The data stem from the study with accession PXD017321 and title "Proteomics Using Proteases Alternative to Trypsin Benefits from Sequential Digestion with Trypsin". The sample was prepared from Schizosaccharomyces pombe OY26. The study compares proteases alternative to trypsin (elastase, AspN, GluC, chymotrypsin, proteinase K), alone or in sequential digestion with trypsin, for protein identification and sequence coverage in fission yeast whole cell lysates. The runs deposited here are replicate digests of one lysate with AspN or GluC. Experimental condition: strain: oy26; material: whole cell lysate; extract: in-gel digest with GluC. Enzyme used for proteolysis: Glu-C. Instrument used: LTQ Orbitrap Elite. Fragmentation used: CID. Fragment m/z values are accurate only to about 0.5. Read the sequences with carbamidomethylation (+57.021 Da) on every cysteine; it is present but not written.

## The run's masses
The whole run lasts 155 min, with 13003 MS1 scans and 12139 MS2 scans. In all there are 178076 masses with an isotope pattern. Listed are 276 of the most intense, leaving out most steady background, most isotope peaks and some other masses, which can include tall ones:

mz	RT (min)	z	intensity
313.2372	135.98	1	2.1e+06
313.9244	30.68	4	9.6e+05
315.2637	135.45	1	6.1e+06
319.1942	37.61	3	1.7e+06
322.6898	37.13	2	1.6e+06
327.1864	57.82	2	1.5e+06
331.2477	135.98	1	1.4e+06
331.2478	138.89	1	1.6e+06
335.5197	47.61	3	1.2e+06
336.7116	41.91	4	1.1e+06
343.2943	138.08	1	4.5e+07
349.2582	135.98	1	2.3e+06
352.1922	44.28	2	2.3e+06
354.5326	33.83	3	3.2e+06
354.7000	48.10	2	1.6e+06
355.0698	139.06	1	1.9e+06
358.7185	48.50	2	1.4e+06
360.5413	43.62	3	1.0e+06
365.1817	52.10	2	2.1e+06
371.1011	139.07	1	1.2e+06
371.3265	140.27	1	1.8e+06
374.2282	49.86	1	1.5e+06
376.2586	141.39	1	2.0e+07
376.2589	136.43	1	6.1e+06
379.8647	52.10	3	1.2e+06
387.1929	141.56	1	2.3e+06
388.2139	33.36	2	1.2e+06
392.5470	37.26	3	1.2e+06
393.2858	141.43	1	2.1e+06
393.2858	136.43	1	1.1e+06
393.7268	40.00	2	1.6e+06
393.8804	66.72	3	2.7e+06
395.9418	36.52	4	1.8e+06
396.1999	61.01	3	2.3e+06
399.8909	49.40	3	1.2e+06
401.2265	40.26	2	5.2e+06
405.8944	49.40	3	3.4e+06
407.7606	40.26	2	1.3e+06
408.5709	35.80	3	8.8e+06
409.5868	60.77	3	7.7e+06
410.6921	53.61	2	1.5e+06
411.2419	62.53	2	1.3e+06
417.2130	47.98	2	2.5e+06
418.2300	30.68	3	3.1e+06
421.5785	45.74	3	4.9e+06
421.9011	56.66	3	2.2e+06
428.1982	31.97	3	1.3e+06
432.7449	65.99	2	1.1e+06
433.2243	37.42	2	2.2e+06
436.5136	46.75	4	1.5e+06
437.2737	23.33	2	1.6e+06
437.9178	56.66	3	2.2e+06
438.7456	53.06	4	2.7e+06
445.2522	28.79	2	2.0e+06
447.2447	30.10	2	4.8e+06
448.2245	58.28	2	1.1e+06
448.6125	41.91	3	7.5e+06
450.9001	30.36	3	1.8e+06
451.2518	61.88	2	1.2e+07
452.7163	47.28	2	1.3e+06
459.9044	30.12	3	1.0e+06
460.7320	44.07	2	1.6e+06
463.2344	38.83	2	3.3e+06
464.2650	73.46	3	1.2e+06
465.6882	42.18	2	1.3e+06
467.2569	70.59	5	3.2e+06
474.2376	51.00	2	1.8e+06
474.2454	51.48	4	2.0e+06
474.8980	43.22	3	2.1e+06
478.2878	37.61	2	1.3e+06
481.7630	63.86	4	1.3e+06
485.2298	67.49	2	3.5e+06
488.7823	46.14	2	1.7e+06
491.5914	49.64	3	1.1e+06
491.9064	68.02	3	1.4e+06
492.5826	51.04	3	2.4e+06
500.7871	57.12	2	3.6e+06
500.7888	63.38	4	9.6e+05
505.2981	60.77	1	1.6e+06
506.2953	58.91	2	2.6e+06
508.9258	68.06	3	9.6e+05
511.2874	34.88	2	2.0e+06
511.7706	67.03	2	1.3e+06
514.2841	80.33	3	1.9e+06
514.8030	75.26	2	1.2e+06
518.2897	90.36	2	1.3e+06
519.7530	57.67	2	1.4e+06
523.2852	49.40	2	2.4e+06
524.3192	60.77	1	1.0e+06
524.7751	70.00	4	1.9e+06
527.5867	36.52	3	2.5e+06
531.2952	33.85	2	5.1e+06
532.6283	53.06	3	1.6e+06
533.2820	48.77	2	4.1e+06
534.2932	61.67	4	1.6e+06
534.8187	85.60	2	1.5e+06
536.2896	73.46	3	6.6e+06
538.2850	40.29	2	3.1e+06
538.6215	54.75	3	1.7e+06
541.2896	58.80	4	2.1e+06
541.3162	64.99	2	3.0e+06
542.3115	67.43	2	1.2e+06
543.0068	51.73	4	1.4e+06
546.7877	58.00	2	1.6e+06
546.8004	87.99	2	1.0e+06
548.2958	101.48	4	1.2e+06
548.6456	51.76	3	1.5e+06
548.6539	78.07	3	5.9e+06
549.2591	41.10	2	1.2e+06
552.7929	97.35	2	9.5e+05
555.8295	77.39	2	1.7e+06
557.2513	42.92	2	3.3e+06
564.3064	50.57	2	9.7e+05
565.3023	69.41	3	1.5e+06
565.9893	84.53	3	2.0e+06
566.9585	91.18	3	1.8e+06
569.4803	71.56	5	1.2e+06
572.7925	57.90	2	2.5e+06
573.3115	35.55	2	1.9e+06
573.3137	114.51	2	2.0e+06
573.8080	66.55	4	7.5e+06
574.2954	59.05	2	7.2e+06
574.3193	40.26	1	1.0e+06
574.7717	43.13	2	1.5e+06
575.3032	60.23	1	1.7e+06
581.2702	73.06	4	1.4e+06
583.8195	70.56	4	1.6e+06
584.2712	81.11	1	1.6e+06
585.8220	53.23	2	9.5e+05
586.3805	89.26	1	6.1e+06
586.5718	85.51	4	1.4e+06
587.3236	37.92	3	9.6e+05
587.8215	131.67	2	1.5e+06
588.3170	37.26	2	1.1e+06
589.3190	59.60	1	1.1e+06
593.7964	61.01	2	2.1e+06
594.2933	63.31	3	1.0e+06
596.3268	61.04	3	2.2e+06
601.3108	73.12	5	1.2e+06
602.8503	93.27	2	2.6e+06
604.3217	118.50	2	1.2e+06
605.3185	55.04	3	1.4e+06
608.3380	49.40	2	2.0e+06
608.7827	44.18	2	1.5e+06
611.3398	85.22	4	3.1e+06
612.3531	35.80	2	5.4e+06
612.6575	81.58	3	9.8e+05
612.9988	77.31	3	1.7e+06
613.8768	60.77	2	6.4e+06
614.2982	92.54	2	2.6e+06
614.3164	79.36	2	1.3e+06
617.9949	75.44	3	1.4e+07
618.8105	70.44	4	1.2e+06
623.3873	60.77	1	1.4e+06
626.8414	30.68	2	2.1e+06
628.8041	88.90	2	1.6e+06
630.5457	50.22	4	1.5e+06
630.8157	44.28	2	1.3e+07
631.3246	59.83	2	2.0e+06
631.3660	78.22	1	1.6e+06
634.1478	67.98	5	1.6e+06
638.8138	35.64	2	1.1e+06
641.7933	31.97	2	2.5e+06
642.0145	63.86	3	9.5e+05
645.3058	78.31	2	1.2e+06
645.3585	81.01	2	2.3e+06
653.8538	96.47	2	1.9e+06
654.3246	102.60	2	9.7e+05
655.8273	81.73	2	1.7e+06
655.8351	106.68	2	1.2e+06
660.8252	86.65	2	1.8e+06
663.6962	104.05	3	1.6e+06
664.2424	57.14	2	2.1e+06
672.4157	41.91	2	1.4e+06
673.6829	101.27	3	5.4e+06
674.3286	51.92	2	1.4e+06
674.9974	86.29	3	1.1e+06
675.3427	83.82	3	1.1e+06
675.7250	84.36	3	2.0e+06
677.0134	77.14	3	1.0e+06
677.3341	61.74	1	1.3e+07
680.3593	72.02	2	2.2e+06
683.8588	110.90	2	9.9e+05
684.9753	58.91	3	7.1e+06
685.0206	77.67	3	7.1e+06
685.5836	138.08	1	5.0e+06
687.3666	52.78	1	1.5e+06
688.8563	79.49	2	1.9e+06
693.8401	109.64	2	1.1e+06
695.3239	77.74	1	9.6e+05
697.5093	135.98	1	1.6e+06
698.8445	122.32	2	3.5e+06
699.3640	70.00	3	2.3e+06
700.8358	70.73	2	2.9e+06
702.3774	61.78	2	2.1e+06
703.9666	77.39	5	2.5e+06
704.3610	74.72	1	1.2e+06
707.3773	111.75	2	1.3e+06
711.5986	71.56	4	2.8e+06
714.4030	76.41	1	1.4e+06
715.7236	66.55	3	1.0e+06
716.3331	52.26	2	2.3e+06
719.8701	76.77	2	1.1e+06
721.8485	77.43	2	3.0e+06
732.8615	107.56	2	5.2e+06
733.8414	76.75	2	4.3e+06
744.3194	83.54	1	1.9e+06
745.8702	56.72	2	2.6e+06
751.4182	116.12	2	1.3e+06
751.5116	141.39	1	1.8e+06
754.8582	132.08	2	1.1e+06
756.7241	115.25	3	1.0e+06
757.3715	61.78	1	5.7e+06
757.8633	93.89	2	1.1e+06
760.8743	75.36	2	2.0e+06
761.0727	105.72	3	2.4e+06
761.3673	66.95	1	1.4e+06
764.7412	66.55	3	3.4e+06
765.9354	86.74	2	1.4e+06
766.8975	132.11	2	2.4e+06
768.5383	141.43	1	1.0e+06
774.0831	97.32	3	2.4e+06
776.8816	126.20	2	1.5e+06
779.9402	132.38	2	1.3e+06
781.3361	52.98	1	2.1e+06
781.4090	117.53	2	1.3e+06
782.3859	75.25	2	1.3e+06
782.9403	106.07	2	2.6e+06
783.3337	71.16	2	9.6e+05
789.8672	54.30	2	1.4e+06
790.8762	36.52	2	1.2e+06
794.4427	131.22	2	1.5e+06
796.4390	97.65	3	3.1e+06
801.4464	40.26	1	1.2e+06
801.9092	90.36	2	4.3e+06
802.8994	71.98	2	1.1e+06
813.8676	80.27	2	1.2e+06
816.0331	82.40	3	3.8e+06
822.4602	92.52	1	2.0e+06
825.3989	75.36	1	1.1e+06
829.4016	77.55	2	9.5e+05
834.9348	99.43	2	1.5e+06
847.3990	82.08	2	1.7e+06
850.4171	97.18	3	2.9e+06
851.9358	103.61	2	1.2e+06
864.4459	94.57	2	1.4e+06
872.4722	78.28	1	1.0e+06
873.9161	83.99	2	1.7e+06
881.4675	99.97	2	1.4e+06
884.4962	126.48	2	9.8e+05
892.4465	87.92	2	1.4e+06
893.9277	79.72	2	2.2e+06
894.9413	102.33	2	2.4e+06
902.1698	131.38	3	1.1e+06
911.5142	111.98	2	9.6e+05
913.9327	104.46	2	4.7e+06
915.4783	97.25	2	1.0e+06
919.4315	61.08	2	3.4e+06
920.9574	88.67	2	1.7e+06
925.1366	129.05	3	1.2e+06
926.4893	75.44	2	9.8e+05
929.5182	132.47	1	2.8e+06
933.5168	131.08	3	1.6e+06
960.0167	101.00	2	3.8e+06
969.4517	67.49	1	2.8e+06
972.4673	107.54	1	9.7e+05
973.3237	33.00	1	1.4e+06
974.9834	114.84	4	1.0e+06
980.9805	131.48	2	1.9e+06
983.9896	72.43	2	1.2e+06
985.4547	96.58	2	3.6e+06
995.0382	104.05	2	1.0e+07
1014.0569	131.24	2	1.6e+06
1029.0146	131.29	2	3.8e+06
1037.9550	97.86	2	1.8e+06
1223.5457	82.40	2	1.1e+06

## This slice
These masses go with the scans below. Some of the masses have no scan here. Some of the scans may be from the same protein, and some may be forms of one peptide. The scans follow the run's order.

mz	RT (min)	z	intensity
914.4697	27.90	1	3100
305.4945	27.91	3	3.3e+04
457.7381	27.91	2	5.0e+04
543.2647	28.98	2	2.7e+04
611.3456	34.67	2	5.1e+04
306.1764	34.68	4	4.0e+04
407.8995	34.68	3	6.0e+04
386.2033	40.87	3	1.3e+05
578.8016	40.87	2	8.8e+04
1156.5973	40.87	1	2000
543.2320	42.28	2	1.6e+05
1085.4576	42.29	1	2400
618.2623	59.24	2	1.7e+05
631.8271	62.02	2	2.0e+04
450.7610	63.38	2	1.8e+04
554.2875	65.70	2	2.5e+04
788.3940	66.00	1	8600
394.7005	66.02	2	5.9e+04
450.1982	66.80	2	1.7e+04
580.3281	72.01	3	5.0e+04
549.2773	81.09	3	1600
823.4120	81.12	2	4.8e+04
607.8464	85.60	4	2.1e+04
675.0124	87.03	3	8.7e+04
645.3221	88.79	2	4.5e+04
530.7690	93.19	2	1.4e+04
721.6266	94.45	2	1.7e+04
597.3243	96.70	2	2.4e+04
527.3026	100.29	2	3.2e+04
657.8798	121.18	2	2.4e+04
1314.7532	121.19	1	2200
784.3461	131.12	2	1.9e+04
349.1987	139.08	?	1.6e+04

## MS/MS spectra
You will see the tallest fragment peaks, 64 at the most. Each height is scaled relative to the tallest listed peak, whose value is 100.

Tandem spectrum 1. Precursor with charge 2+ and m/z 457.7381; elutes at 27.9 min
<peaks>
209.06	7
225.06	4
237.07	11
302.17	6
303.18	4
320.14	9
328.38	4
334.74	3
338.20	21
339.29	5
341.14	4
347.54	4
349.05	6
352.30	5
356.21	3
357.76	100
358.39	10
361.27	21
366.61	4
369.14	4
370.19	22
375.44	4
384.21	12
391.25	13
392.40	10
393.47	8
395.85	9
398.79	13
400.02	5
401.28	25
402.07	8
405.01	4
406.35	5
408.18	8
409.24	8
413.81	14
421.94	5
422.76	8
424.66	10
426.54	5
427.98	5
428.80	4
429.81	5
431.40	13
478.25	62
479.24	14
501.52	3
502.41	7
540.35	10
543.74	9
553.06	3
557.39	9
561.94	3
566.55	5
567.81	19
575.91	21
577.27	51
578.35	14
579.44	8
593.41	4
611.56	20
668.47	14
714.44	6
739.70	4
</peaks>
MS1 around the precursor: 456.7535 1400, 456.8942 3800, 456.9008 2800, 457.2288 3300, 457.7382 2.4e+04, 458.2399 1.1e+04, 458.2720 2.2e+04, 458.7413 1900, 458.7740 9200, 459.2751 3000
Putative peptide: LSHVSSRE
Confidence in the match: high, 99%
Peaks accounted for:
391.25,y3+
478.25,y4+
577.27,y5+
714.44,y6+
357.76,y6++
401.28,y7++
338.20,b3+
320.14,b3-H2O+
593.41,b6-H2O+
409.24,a4+
479.24,y4+ 13C
578.35,y5+ 13C

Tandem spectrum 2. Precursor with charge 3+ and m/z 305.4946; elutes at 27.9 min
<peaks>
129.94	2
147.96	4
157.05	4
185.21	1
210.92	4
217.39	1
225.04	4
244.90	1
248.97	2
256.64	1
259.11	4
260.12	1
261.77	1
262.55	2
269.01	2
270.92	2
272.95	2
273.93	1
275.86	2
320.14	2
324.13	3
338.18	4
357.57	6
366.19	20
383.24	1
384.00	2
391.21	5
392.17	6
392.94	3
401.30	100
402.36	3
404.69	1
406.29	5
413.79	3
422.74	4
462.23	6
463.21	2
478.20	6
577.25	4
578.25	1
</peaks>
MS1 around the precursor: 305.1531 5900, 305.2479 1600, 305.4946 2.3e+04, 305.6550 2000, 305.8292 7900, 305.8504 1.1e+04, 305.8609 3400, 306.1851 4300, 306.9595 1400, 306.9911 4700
The same neutral mass as scan 1, at another charge and at about the same time. The peaks in common include that scan's b3+, y3+, y4+, y5+, y6++ and y7++.
Putative peptide: LSHVSSRE
Confidence in the match: high, 99%
Peaks accounted for:
147.96,y1+
391.21,y3+
478.20,y4+
577.25,y5+
357.57,y6++
401.30,y7++
338.18,b3+
320.14,b3-H2O+
578.25,y5+ 13C

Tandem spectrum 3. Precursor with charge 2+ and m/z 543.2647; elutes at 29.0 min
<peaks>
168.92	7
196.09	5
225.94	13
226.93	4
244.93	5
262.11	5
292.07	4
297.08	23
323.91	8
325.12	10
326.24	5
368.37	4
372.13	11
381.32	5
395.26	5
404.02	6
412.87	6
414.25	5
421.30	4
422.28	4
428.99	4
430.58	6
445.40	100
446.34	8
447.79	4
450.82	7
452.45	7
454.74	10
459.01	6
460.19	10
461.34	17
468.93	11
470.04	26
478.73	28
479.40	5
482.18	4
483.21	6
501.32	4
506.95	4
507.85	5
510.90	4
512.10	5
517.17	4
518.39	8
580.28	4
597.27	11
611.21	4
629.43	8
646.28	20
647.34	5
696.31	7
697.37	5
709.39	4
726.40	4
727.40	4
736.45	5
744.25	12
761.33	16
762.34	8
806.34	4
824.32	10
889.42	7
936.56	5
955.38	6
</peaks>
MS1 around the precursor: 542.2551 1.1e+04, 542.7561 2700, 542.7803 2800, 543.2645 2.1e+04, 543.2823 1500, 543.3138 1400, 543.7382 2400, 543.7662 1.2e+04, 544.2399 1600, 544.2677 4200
Putative peptide: unknown

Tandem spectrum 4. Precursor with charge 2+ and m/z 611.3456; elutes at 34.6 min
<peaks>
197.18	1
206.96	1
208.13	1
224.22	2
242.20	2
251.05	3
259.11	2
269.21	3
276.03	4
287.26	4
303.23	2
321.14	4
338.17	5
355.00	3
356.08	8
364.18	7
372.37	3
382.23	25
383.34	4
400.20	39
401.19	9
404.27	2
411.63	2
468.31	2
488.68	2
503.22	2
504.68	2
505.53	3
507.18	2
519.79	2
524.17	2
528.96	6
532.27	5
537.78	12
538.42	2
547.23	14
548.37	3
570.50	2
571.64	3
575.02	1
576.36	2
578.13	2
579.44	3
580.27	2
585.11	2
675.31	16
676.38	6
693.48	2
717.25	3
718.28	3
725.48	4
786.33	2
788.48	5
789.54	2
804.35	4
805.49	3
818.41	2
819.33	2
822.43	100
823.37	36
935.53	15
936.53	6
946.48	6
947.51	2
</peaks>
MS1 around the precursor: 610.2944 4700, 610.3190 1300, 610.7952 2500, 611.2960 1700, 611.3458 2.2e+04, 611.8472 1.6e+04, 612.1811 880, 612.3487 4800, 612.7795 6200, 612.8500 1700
Putative peptide: GTKLPGYTKKE
Confidence in the match: high, 99%
Peaks accounted for:
276.03,y2+
404.27,y3+
725.48,y6+
822.43,y7+
935.53,y8+
287.26,b3+
400.20,b4+
717.25,b7+
818.41,b8+
946.48,b9+
537.78,b10++
804.35,y7-H2O+
269.21,b3-H2O+
382.23,b4-H2O+
372.37,a4+
401.19,b4+ 13C
823.37,y7+ 13C
936.53,y8+ 13C
947.51,b9+ 13C

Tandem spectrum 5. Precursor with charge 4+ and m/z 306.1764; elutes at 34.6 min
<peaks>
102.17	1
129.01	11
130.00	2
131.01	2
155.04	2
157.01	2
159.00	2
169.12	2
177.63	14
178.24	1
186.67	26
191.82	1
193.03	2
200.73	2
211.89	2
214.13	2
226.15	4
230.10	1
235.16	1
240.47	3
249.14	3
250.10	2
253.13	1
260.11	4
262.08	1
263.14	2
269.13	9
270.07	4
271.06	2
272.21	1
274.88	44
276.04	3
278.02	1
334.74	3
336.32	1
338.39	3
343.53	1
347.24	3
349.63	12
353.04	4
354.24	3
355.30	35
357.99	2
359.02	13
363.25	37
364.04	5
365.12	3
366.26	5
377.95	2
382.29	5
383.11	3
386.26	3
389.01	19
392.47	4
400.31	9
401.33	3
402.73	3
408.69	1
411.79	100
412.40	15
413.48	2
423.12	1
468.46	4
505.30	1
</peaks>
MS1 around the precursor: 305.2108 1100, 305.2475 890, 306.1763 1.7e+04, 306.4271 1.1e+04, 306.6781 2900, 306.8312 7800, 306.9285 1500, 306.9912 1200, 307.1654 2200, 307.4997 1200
Putative peptide: GTKLPGYTKKE
Confidence in the match: high, 99%
Peaks accounted for:
334.74,y5++
363.25,y6++
411.79,y7++
274.88,y7+++
468.46,y8++
355.30,y9+++
389.01,y10+++
159.00,b2+
400.31,b4+
386.26,y3-H2O+
382.29,b4-H2O+
359.02,b10+++ or b7++
401.33,b4+ 13C

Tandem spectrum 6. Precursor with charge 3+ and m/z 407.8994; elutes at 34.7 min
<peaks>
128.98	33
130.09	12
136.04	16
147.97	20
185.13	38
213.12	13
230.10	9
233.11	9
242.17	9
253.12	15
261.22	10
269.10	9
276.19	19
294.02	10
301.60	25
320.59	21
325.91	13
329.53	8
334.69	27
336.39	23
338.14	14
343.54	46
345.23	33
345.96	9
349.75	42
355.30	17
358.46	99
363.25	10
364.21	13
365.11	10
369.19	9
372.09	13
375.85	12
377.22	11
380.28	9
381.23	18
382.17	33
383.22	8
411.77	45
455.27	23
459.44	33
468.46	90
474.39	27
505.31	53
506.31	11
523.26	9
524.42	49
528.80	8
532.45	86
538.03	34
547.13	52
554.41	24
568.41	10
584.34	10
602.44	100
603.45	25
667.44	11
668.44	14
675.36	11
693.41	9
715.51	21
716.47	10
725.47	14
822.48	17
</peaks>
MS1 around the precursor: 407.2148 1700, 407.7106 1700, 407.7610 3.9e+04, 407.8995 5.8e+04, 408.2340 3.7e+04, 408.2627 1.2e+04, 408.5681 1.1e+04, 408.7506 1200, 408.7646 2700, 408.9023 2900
The same neutral mass as scan 5, in a different charge state and at about the same time. Recurring here: that scan's y5++, y6++, y7++ and y8++.
Putative peptide: GTKLPGYTKKE
Confidence in the match: high, 99%
Peaks accounted for:
147.97,y1+
276.19,y2+
505.31,y4+
668.44,y5+
334.69,y5++
725.47,y6+
363.25,y6++
822.48,y7+
411.77,y7++
468.46,y8++
532.45,y9++
554.41,b6+
538.03,b10++
136.04,imm Y
506.31,y4+ 13C

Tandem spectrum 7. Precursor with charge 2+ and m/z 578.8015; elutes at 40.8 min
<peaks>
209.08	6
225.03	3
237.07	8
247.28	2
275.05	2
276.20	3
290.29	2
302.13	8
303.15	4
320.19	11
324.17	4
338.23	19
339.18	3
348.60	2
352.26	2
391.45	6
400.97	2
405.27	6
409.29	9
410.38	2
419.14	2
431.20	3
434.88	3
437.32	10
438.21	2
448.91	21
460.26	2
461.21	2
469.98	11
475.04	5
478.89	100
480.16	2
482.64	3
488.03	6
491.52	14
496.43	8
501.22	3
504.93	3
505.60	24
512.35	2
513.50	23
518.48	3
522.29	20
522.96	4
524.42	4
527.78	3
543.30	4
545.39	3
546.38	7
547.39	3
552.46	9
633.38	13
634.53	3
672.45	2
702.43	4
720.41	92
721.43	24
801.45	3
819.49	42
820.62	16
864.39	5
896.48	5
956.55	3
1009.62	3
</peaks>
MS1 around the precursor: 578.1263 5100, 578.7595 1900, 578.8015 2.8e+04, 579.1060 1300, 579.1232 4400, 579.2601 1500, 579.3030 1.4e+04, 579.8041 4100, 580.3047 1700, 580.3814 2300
Relative to scan 2, this peptide measures about 242.13 Da heavier. Recurring here: that scan's b3+. Shifted by that mass, divided by the ion's charge: scan 2's y3+ to 633.38 (y5+ here), y4+ to 720.41 (y6+ here), y5+ to 819.49 (y7+ here), y6++ to 478.89 (y8++ here), y7++ to 522.29 (y9++ here).
Putative peptide: LSHVSSRELE
Confidence in the match: high, 99%
Peaks accounted for:
546.38,y4+
633.38,y5+
720.41,y6+
819.49,y7+
956.55,y8+
478.89,y8++
522.29,y9++
338.23,b3+
437.32,b4+
524.42,b5+
896.48,b8+
448.91,b8++
1009.62,b9+
505.60,b9++
702.43,y6-H2O+
801.45,y7-H2O+
469.98,y8-H2O++
513.50,y9-H2O++
320.19,b3-H2O+
409.29,a4+
438.21,b4+ 13C
547.39,y4+ 13C
634.53,y5+ 13C
721.43,y6+ 13C
820.62,y7+ 13C

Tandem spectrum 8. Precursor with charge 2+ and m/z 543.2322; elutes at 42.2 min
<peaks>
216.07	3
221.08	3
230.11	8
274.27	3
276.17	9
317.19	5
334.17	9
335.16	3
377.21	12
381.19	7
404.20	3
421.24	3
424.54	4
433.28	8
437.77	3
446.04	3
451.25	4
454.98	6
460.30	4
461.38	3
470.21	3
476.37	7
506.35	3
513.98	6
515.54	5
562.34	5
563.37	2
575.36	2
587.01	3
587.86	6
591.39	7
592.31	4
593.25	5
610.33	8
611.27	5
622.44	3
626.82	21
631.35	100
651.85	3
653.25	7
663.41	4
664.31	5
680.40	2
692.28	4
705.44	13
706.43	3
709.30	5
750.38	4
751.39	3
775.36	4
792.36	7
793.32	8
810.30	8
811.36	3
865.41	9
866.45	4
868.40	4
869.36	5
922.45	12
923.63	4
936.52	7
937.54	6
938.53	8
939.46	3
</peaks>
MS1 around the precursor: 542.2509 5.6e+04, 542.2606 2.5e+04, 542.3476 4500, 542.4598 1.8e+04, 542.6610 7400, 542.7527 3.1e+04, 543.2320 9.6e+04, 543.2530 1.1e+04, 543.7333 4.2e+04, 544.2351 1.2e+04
Putative peptide: YGCNDVTKE
Confidence in the match: high, 99%
Peaks accounted for:
276.17,y2+
377.21,y3+
476.37,y4+
591.39,y5+
705.44,y6+
865.41,y7+
922.45,y8+
221.08,b2+
381.19,b3+
610.33,b5+
709.30,b6+
810.30,b7+
938.53,b8+
593.25,b5-NH3+
692.28,b6-NH3+
792.36,b7-H2O+
793.32,b7-NH3+
706.43,y6+ 13C
811.36,b7+ 13C
866.45,y7+ 13C
923.63,y8+ 13C
939.46,b8+ 13C

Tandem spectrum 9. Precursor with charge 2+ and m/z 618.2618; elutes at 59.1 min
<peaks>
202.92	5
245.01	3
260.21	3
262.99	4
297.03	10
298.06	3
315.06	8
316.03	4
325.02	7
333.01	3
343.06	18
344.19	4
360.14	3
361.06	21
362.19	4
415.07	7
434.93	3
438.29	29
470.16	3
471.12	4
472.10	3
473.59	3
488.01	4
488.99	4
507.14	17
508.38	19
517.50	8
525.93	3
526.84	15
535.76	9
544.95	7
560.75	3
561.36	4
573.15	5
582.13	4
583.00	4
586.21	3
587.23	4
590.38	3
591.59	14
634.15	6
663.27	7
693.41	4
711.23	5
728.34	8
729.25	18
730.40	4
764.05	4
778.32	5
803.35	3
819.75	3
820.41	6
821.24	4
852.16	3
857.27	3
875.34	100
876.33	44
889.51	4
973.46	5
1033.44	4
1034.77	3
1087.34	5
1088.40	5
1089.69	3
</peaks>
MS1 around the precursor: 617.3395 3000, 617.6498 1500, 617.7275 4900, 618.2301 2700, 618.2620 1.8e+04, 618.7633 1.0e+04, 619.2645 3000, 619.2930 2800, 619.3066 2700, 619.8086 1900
Putative peptide: SDGTPDRPFDE
Confidence in the match: high, 99%
Peaks accounted for:
262.99,y2+
507.14,y4+
663.27,y5+
778.32,y6+
875.34,y7+
438.29,y7++
1033.44,y9+
202.92,b2+
361.06,b4+
573.15,b6+
729.25,b7+
973.46,b9+
245.01,y2-H2O+
857.27,y7-H2O+
508.38,y9-H2O++
343.06,b4-H2O+
711.23,b7-H2O+
535.76,b10-H2O++
333.01,a4+
362.19,b4+ 13C
730.40,b7+ 13C
876.33,y7+ 13C

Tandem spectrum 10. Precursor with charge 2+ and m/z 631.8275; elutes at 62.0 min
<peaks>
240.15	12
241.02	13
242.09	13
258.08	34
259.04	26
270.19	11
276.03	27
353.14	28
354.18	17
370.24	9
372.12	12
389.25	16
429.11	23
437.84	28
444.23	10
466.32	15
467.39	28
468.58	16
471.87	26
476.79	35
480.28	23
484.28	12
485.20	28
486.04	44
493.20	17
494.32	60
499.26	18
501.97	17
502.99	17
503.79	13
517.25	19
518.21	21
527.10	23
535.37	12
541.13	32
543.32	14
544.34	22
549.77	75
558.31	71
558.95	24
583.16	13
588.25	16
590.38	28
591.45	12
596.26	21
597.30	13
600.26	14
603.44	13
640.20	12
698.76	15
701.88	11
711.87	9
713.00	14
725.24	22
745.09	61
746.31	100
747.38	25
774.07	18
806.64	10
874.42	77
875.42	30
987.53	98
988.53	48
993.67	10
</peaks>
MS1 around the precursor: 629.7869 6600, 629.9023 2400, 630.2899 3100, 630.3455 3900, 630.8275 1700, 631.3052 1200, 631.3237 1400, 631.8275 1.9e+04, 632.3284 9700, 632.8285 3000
Putative peptide: LRNSFQQLQE
Confidence in the match: fairly high, 90%
Peaks accounted for:
276.03,y2+
389.25,y3+
517.25,y4+
270.19,b2+
746.31,b6+
874.42,b7+
987.53,b8+
494.32,b8++
558.31,b9++
372.12,y3-NH3+
499.26,y4-H2O+
600.26,b5-H2O+
242.09,a2+
747.38,b6+ 13C
875.42,b7+ 13C
988.53,b8+ 13C

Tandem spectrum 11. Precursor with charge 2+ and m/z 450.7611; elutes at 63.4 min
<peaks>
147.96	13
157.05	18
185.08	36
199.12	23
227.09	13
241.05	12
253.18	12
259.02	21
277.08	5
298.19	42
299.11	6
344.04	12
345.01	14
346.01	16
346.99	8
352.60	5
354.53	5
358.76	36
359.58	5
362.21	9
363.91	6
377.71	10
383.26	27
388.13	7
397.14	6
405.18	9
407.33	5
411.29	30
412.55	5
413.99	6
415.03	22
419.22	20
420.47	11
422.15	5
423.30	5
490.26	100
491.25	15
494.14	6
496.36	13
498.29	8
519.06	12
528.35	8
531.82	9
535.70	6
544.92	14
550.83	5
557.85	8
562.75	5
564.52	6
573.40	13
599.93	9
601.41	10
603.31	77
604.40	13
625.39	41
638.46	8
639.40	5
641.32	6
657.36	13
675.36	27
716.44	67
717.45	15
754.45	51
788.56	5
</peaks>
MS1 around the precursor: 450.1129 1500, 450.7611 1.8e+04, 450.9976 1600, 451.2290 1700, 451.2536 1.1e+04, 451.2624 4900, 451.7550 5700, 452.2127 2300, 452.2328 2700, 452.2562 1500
Putative peptide: ALLIARDE
Confidence in the match: high, 99%
Peaks accounted for:
147.96,y1+
419.22,y3+
490.26,y4+
603.31,y5+
716.44,y6+
358.76,y6++
185.08,b2+
298.19,b3+
411.29,b4+
638.46,b6+
157.05,a2+
383.26,a4+
491.25,y4+ 13C
604.40,y5+ 13C
717.45,y6+ 13C

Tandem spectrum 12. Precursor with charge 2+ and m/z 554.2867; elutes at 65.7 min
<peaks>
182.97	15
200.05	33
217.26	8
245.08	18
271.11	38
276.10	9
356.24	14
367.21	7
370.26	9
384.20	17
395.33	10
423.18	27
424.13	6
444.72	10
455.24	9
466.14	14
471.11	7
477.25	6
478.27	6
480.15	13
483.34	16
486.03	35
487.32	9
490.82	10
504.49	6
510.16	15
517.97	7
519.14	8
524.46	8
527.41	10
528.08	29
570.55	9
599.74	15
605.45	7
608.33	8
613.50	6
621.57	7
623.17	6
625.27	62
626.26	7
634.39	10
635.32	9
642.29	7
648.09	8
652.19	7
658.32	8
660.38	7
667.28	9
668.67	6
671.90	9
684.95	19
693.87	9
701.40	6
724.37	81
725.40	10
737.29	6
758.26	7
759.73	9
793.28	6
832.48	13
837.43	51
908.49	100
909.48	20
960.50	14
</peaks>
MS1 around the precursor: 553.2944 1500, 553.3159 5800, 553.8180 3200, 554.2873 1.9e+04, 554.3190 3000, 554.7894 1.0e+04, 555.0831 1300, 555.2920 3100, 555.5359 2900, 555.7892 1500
Putative peptide: AQAIVSDFKE
Confidence in the match: high, 99%
Peaks accounted for:
276.10,y2+
423.18,y3+
625.27,y5+
724.37,y6+
837.43,y7+
908.49,y8+
200.05,b2+
271.11,b3+
384.20,b4+
483.34,b5+
832.48,b8+
960.50,b9+
608.33,y5-NH3+
182.97,b2-NH3+
367.21,b4-NH3+
667.28,b7-H2O+
356.24,a4+
424.13,y3+ 13C
626.26,y5+ 13C
725.40,y6+ 13C
909.48,y8+ 13C

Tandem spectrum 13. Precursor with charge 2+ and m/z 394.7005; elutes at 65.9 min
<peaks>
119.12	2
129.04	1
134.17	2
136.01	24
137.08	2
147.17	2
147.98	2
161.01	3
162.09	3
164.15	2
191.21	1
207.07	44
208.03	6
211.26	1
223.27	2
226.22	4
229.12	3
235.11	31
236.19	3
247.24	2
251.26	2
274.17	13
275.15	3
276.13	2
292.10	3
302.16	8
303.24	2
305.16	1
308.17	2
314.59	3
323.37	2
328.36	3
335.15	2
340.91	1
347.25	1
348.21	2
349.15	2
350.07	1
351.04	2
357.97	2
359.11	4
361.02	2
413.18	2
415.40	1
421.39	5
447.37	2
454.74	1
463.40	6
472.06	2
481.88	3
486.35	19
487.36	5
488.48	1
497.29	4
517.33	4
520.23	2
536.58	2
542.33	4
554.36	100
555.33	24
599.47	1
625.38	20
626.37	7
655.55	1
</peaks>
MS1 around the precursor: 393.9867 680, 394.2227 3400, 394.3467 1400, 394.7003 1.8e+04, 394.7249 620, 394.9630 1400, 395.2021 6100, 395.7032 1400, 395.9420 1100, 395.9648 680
Putative peptide: YAGIHLD
Confidence in the match: high, 99%
Peaks accounted for:
247.24,y2+
497.29,y4+
554.36,y5+
625.38,y6+
235.11,b2+
292.10,b3+
542.33,b5+
229.12,y2-H2O+
274.17,b3-H2O+
207.07,a2+
555.33,y5+ 13C
626.37,y6+ 13C

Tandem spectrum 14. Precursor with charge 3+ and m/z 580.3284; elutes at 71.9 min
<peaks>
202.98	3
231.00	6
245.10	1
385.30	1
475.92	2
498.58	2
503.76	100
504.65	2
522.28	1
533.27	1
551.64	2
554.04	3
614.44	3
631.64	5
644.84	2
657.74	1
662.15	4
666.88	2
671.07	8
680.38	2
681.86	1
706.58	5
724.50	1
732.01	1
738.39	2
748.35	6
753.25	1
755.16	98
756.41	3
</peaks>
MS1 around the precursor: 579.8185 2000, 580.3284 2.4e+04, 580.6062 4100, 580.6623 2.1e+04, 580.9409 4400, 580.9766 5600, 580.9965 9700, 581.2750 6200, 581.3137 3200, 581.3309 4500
Putative peptide: TEPALIAARVTKGPVSE
Confidence in the match: fairly high, 90%
Peaks accounted for:
614.44,y12++
671.07,y13++
706.58,y14++
755.16,y15++
503.76,y15+++
231.00,b2+
202.98,a2+

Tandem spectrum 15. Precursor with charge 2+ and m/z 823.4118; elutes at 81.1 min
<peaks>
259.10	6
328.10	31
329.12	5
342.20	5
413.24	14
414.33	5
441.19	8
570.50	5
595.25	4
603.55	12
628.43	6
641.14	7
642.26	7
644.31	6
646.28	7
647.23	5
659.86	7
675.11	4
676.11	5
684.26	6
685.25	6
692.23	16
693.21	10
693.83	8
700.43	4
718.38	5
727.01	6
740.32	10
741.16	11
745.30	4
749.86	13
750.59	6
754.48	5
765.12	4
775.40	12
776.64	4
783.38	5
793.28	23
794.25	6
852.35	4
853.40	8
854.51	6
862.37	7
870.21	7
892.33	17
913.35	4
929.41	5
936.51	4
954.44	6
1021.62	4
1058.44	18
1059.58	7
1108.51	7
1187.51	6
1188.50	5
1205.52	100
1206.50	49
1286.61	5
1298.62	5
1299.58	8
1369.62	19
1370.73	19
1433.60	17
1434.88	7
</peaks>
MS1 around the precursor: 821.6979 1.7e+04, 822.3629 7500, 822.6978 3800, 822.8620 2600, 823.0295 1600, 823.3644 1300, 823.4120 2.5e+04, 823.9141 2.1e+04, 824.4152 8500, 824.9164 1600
Putative peptide: IVDLPSEVTKDTAEE
Confidence in the match: high, 99%
Peaks accounted for:
692.23,y6+
793.28,y7+
892.33,y8+
1108.51,y10+
1205.52,y11+
603.55,y11++
659.86,y12++
1433.60,y13+
328.10,b3+
441.19,b4+
853.40,b8+
954.44,b9+
1298.62,b12+
1369.62,b13+
749.86,b14++
259.10,y2-H2O+
675.11,y6-NH3+
1187.51,y11-H2O+
936.51,b9-H2O+
413.24,a4+
794.25,y7+ 13C
1206.50,y11+ 13C
1370.73,b13+ 13C

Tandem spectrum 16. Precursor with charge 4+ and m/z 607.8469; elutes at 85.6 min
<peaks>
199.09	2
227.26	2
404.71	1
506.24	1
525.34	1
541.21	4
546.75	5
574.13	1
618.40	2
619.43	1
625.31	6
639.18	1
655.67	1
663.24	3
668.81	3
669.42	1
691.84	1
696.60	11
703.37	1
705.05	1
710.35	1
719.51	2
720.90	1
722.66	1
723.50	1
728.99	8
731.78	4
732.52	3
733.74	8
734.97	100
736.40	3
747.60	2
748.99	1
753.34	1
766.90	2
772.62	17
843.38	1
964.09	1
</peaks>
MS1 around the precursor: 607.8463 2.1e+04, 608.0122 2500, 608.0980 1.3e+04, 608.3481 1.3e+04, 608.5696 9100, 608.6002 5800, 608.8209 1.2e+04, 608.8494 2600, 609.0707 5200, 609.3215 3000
Putative peptide: LVISELKKDSSAPIKSLLDRSE
Confidence in the match: fairly high, 85%
Close rivals: another sequence or form [very low, 15%]
Peaks accounted for:
772.62,y21+++

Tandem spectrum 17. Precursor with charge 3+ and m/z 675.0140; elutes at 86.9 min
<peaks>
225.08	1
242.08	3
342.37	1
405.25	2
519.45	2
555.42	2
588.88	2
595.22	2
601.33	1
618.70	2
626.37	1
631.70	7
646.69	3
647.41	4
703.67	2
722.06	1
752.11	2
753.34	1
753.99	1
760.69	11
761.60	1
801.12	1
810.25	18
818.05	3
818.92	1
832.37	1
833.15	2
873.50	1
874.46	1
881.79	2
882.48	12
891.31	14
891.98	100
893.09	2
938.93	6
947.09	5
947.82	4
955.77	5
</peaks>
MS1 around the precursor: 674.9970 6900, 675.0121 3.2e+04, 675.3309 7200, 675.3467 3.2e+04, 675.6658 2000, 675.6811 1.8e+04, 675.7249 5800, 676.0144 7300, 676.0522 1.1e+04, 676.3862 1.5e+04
Putative peptide: IQYVNLSTDDVKKLEEE
Confidence in the match: high, 99%
Peaks accounted for:
647.41,y5+
646.69,y11++
703.67,y12++
760.69,y13++
810.25,y14++
891.31,y15++
955.77,y16++
242.08,b2+
938.93,b16++
882.48,y15-H2O++

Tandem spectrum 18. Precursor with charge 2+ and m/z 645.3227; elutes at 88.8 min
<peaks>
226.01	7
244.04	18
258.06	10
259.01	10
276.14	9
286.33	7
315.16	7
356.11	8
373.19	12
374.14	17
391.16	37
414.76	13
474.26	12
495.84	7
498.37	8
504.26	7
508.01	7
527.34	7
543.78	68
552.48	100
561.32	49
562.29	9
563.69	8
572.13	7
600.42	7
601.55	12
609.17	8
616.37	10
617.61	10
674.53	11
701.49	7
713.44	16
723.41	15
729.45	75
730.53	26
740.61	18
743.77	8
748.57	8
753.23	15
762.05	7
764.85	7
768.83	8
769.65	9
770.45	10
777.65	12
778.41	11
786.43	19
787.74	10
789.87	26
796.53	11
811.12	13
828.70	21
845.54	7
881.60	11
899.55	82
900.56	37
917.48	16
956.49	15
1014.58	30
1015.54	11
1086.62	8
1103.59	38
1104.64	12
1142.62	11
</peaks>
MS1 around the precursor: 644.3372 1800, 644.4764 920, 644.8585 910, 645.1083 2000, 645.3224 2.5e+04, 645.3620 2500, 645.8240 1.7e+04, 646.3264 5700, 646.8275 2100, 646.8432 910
Putative peptide: SVWKDIGLDQE
Confidence in the match: high, 99%
Peaks accounted for:
276.14,y2+
391.16,y3+
504.26,y4+
561.32,y5+
917.48,y8+
1103.59,y9+
552.48,y9++
373.19,b3+
616.37,b5+
729.45,b6+
786.43,b7+
899.55,b8+
1014.58,b9+
508.01,b9++
1142.62,b10+
374.14,y3-NH3+
1086.62,y9-NH3+
881.60,b8-H2O+
701.49,a6+
562.29,y5+ 13C
730.53,b6+ 13C
900.56,b8+ 13C
1015.54,b9+ 13C
1104.64,y9+ 13C

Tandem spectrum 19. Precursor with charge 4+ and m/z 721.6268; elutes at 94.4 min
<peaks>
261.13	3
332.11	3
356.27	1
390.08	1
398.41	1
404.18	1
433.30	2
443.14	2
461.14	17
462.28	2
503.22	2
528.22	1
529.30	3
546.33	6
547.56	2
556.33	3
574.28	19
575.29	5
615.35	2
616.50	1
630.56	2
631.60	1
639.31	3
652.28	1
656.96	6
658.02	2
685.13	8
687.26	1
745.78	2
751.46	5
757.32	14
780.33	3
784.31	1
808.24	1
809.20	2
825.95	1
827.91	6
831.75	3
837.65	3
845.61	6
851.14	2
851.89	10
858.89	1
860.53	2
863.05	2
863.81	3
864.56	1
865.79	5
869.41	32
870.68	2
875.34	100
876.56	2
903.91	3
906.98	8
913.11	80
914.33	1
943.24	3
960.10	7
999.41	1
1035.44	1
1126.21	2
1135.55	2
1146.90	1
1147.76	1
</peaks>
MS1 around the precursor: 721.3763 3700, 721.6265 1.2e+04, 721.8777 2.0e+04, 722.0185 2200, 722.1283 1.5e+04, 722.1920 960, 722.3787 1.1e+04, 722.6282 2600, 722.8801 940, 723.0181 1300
Putative peptide: SGAGTLISRGFVINKHDSLDSIPDAALE
Confidence in the match: fairly high, 90%
Peaks accounted for:
261.13,y2+
332.11,y3+
615.35,y6+
869.41,y16++
837.65,y23+++
630.56,b13++
757.32,b22+++
851.89,b25+++
875.34,b26+++
913.11,b27+++
860.53,y16-H2O++
906.98,b27-H2O+++
574.28,b12++ or y16-H2O+++

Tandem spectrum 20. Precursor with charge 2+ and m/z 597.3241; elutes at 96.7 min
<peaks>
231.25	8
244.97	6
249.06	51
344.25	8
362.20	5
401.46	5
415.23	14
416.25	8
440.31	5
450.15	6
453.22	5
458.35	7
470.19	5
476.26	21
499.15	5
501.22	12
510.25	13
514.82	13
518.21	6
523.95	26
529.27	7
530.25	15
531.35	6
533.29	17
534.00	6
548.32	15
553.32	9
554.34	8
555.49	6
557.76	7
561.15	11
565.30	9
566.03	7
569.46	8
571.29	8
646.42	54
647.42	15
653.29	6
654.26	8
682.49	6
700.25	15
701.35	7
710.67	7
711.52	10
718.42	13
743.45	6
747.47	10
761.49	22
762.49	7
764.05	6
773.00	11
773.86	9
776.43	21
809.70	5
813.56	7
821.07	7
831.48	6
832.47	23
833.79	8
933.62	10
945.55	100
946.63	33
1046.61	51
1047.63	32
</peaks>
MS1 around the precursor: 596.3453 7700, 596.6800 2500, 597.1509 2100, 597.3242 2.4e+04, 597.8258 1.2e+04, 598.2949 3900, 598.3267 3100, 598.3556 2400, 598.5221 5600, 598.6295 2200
Putative peptide: KSFIGLDALTE
Confidence in the match: high, 99%
Peaks accounted for:
249.06,y2+
362.20,y3+
548.32,y5+
718.42,y7+
831.48,y8+
476.26,b4+
533.29,b5+
646.42,b6+
761.49,b7+
832.47,b8+
945.55,b9+
1046.61,b10+
523.95,b10++
344.25,y3-H2O+
415.23,y4-H2O+
530.25,y5-H2O+
458.35,b4-H2O+
743.45,b7-H2O+
531.35,y5-H2O+ 13C
647.42,b6+ 13C
762.49,b7+ 13C
946.63,b9+ 13C
1047.63,b10+ 13C

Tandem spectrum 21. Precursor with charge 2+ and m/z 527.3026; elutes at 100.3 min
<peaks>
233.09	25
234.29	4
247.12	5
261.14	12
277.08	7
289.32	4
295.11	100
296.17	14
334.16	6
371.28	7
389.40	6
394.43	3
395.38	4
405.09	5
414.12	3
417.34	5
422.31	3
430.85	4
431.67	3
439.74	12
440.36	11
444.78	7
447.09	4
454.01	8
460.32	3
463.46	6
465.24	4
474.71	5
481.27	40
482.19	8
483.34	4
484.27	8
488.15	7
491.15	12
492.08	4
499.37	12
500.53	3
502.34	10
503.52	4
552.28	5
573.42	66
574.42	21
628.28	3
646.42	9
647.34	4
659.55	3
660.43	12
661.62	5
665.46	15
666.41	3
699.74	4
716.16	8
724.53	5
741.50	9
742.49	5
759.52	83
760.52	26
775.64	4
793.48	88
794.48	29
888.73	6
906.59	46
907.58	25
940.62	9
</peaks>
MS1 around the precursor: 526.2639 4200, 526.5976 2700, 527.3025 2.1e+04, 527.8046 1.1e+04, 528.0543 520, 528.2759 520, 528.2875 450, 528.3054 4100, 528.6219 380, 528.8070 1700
Putative peptide: LFKLASVFE
Confidence in the match: high, 99%
Peaks accounted for:
295.11,y2+
481.27,y4+
552.28,y5+
665.46,y6+
793.48,y7+
940.62,y8+
261.14,b2+
389.40,b3+
502.34,b4+
573.42,b5+
660.43,b6+
759.52,b7+
906.59,b8+
371.28,b3-H2O+
741.50,b7-H2O+
233.09,a2+
482.19,y4+ 13C
503.52,b4+ 13C
574.42,b5+ 13C
661.62,b6+ 13C
666.41,y6+ 13C
760.52,b7+ 13C
794.48,y7+ 13C
907.58,b8+ 13C

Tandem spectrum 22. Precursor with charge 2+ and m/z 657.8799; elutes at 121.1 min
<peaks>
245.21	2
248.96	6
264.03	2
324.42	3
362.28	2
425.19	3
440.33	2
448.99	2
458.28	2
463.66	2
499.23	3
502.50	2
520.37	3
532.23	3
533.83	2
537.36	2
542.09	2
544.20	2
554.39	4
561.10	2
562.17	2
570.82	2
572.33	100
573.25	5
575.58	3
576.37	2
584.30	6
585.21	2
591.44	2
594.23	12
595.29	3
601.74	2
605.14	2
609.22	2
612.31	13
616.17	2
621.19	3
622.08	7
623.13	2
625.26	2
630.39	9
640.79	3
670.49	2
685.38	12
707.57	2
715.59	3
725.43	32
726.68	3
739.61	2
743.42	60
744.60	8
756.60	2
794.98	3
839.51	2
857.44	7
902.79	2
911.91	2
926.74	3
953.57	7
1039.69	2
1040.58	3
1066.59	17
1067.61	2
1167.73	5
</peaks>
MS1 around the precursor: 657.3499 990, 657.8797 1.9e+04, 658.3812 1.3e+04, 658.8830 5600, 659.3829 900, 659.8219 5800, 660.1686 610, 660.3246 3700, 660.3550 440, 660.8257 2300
Putative peptide: TGLSVTAIPIITE
Confidence in the match: high, 99%
Peaks accounted for:
248.96,y2+
362.28,y3+
572.33,y5+
685.38,y6+
857.44,y8+
458.28,b5+
630.39,b7+
743.42,b8+
953.57,b10+
1066.59,b11+
1167.73,b12+
554.39,y5-H2O+
839.51,y8-H2O+
612.31,b7-H2O+
725.43,b8-H2O+
573.25,y5+ 13C
744.60,b8+ 13C
1067.61,b11+ 13C

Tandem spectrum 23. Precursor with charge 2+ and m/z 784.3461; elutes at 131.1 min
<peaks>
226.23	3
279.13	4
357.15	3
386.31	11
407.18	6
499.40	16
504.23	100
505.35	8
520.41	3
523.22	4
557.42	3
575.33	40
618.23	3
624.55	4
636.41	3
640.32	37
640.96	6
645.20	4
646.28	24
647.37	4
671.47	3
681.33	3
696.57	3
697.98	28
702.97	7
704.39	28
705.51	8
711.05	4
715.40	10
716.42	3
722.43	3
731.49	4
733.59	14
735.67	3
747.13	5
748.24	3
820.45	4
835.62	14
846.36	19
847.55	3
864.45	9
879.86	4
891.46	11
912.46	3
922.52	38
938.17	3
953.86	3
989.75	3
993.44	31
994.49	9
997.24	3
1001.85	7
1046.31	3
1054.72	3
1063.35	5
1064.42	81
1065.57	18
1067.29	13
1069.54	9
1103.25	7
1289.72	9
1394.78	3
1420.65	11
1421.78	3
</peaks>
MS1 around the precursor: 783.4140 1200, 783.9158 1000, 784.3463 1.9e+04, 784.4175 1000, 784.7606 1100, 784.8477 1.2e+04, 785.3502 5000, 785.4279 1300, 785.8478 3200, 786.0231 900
Putative peptide: not identified

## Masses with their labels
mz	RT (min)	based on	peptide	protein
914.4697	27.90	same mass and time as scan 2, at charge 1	LSHVSSRE	arg11
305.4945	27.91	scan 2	LSHVSSRE	arg11
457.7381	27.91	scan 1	LSHVSSRE	arg11
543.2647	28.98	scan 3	unknown	-
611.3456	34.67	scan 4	GTKLPGYTKKE	arg11
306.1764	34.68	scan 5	GTKLPGYTKKE	arg11
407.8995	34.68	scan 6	GTKLPGYTKKE	arg11
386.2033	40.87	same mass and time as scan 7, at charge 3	LSHVSSRELE	arg11
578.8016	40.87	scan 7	LSHVSSRELE	arg11
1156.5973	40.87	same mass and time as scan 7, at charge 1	LSHVSSRELE	arg11
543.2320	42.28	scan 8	YGCNDVTKE	gas5
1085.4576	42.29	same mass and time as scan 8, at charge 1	YGCNDVTKE	gas5
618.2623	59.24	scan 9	SDGTPDRPFDE	gas5
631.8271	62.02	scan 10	LRNSFQQLQE	mic60
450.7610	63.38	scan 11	ALLIARDE	mic60
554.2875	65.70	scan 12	AQAIVSDFKE	ret3
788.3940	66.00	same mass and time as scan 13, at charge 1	YAGIHLD	arg11
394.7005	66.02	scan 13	YAGIHLD	arg11
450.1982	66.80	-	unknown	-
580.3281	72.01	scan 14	TEPALIAARVTKGPVSE	ret3
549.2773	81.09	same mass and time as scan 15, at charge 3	IVDLPSEVTKDTAEE	mic60
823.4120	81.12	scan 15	IVDLPSEVTKDTAEE	mic60
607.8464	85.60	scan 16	LVISELKKDSSAPIKSLLDRSE	-
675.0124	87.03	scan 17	IQYVNLSTDDVKKLEEE	arg11
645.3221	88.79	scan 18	SVWKDIGLDQE	mic60
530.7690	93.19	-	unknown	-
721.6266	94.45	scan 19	SGAGTLISRGFVINKHDSLDSIPDAALE	arg11
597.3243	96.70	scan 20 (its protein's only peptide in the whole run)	KSFIGLDALTE	SPAC977.05c (or a close relative) (rests on one peptide)
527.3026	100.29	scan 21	LFKLASVFE	mic60
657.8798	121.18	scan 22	TGLSVTAIPIITE	mic60
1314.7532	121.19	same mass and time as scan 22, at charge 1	TGLSVTAIPIITE	mic60
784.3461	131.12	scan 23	unknown	-
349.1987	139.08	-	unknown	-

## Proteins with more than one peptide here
- Scans 1, 2, 4, 5, 6, 7, 13, 17 and 19: 6 peptides of Protein arg11, mitochondrial (arg11, P31318). These scans cover residues 336-363, 598-635 and 879-885 of its 885 residues.
- Scans 8 and 9: 2 peptides of 1,3-beta-glucanosyltransferase gas5 (gas5, O13692). These scans cover residues 262-281 of its 510 residues.
- Scans 10, 11, 15, 18, 21 and 22: 6 peptides of MICOS complex subunit mic60 (mic60, O59725). These scans cover residues 170-208, 267-274, 299-307 and 347-356 of its 550 residues.
- Scans 12 and 14: 2 peptides of Probable coatomer subunit zeta (ret3, O74891). These scans cover residues 141-167 of its 190 residues.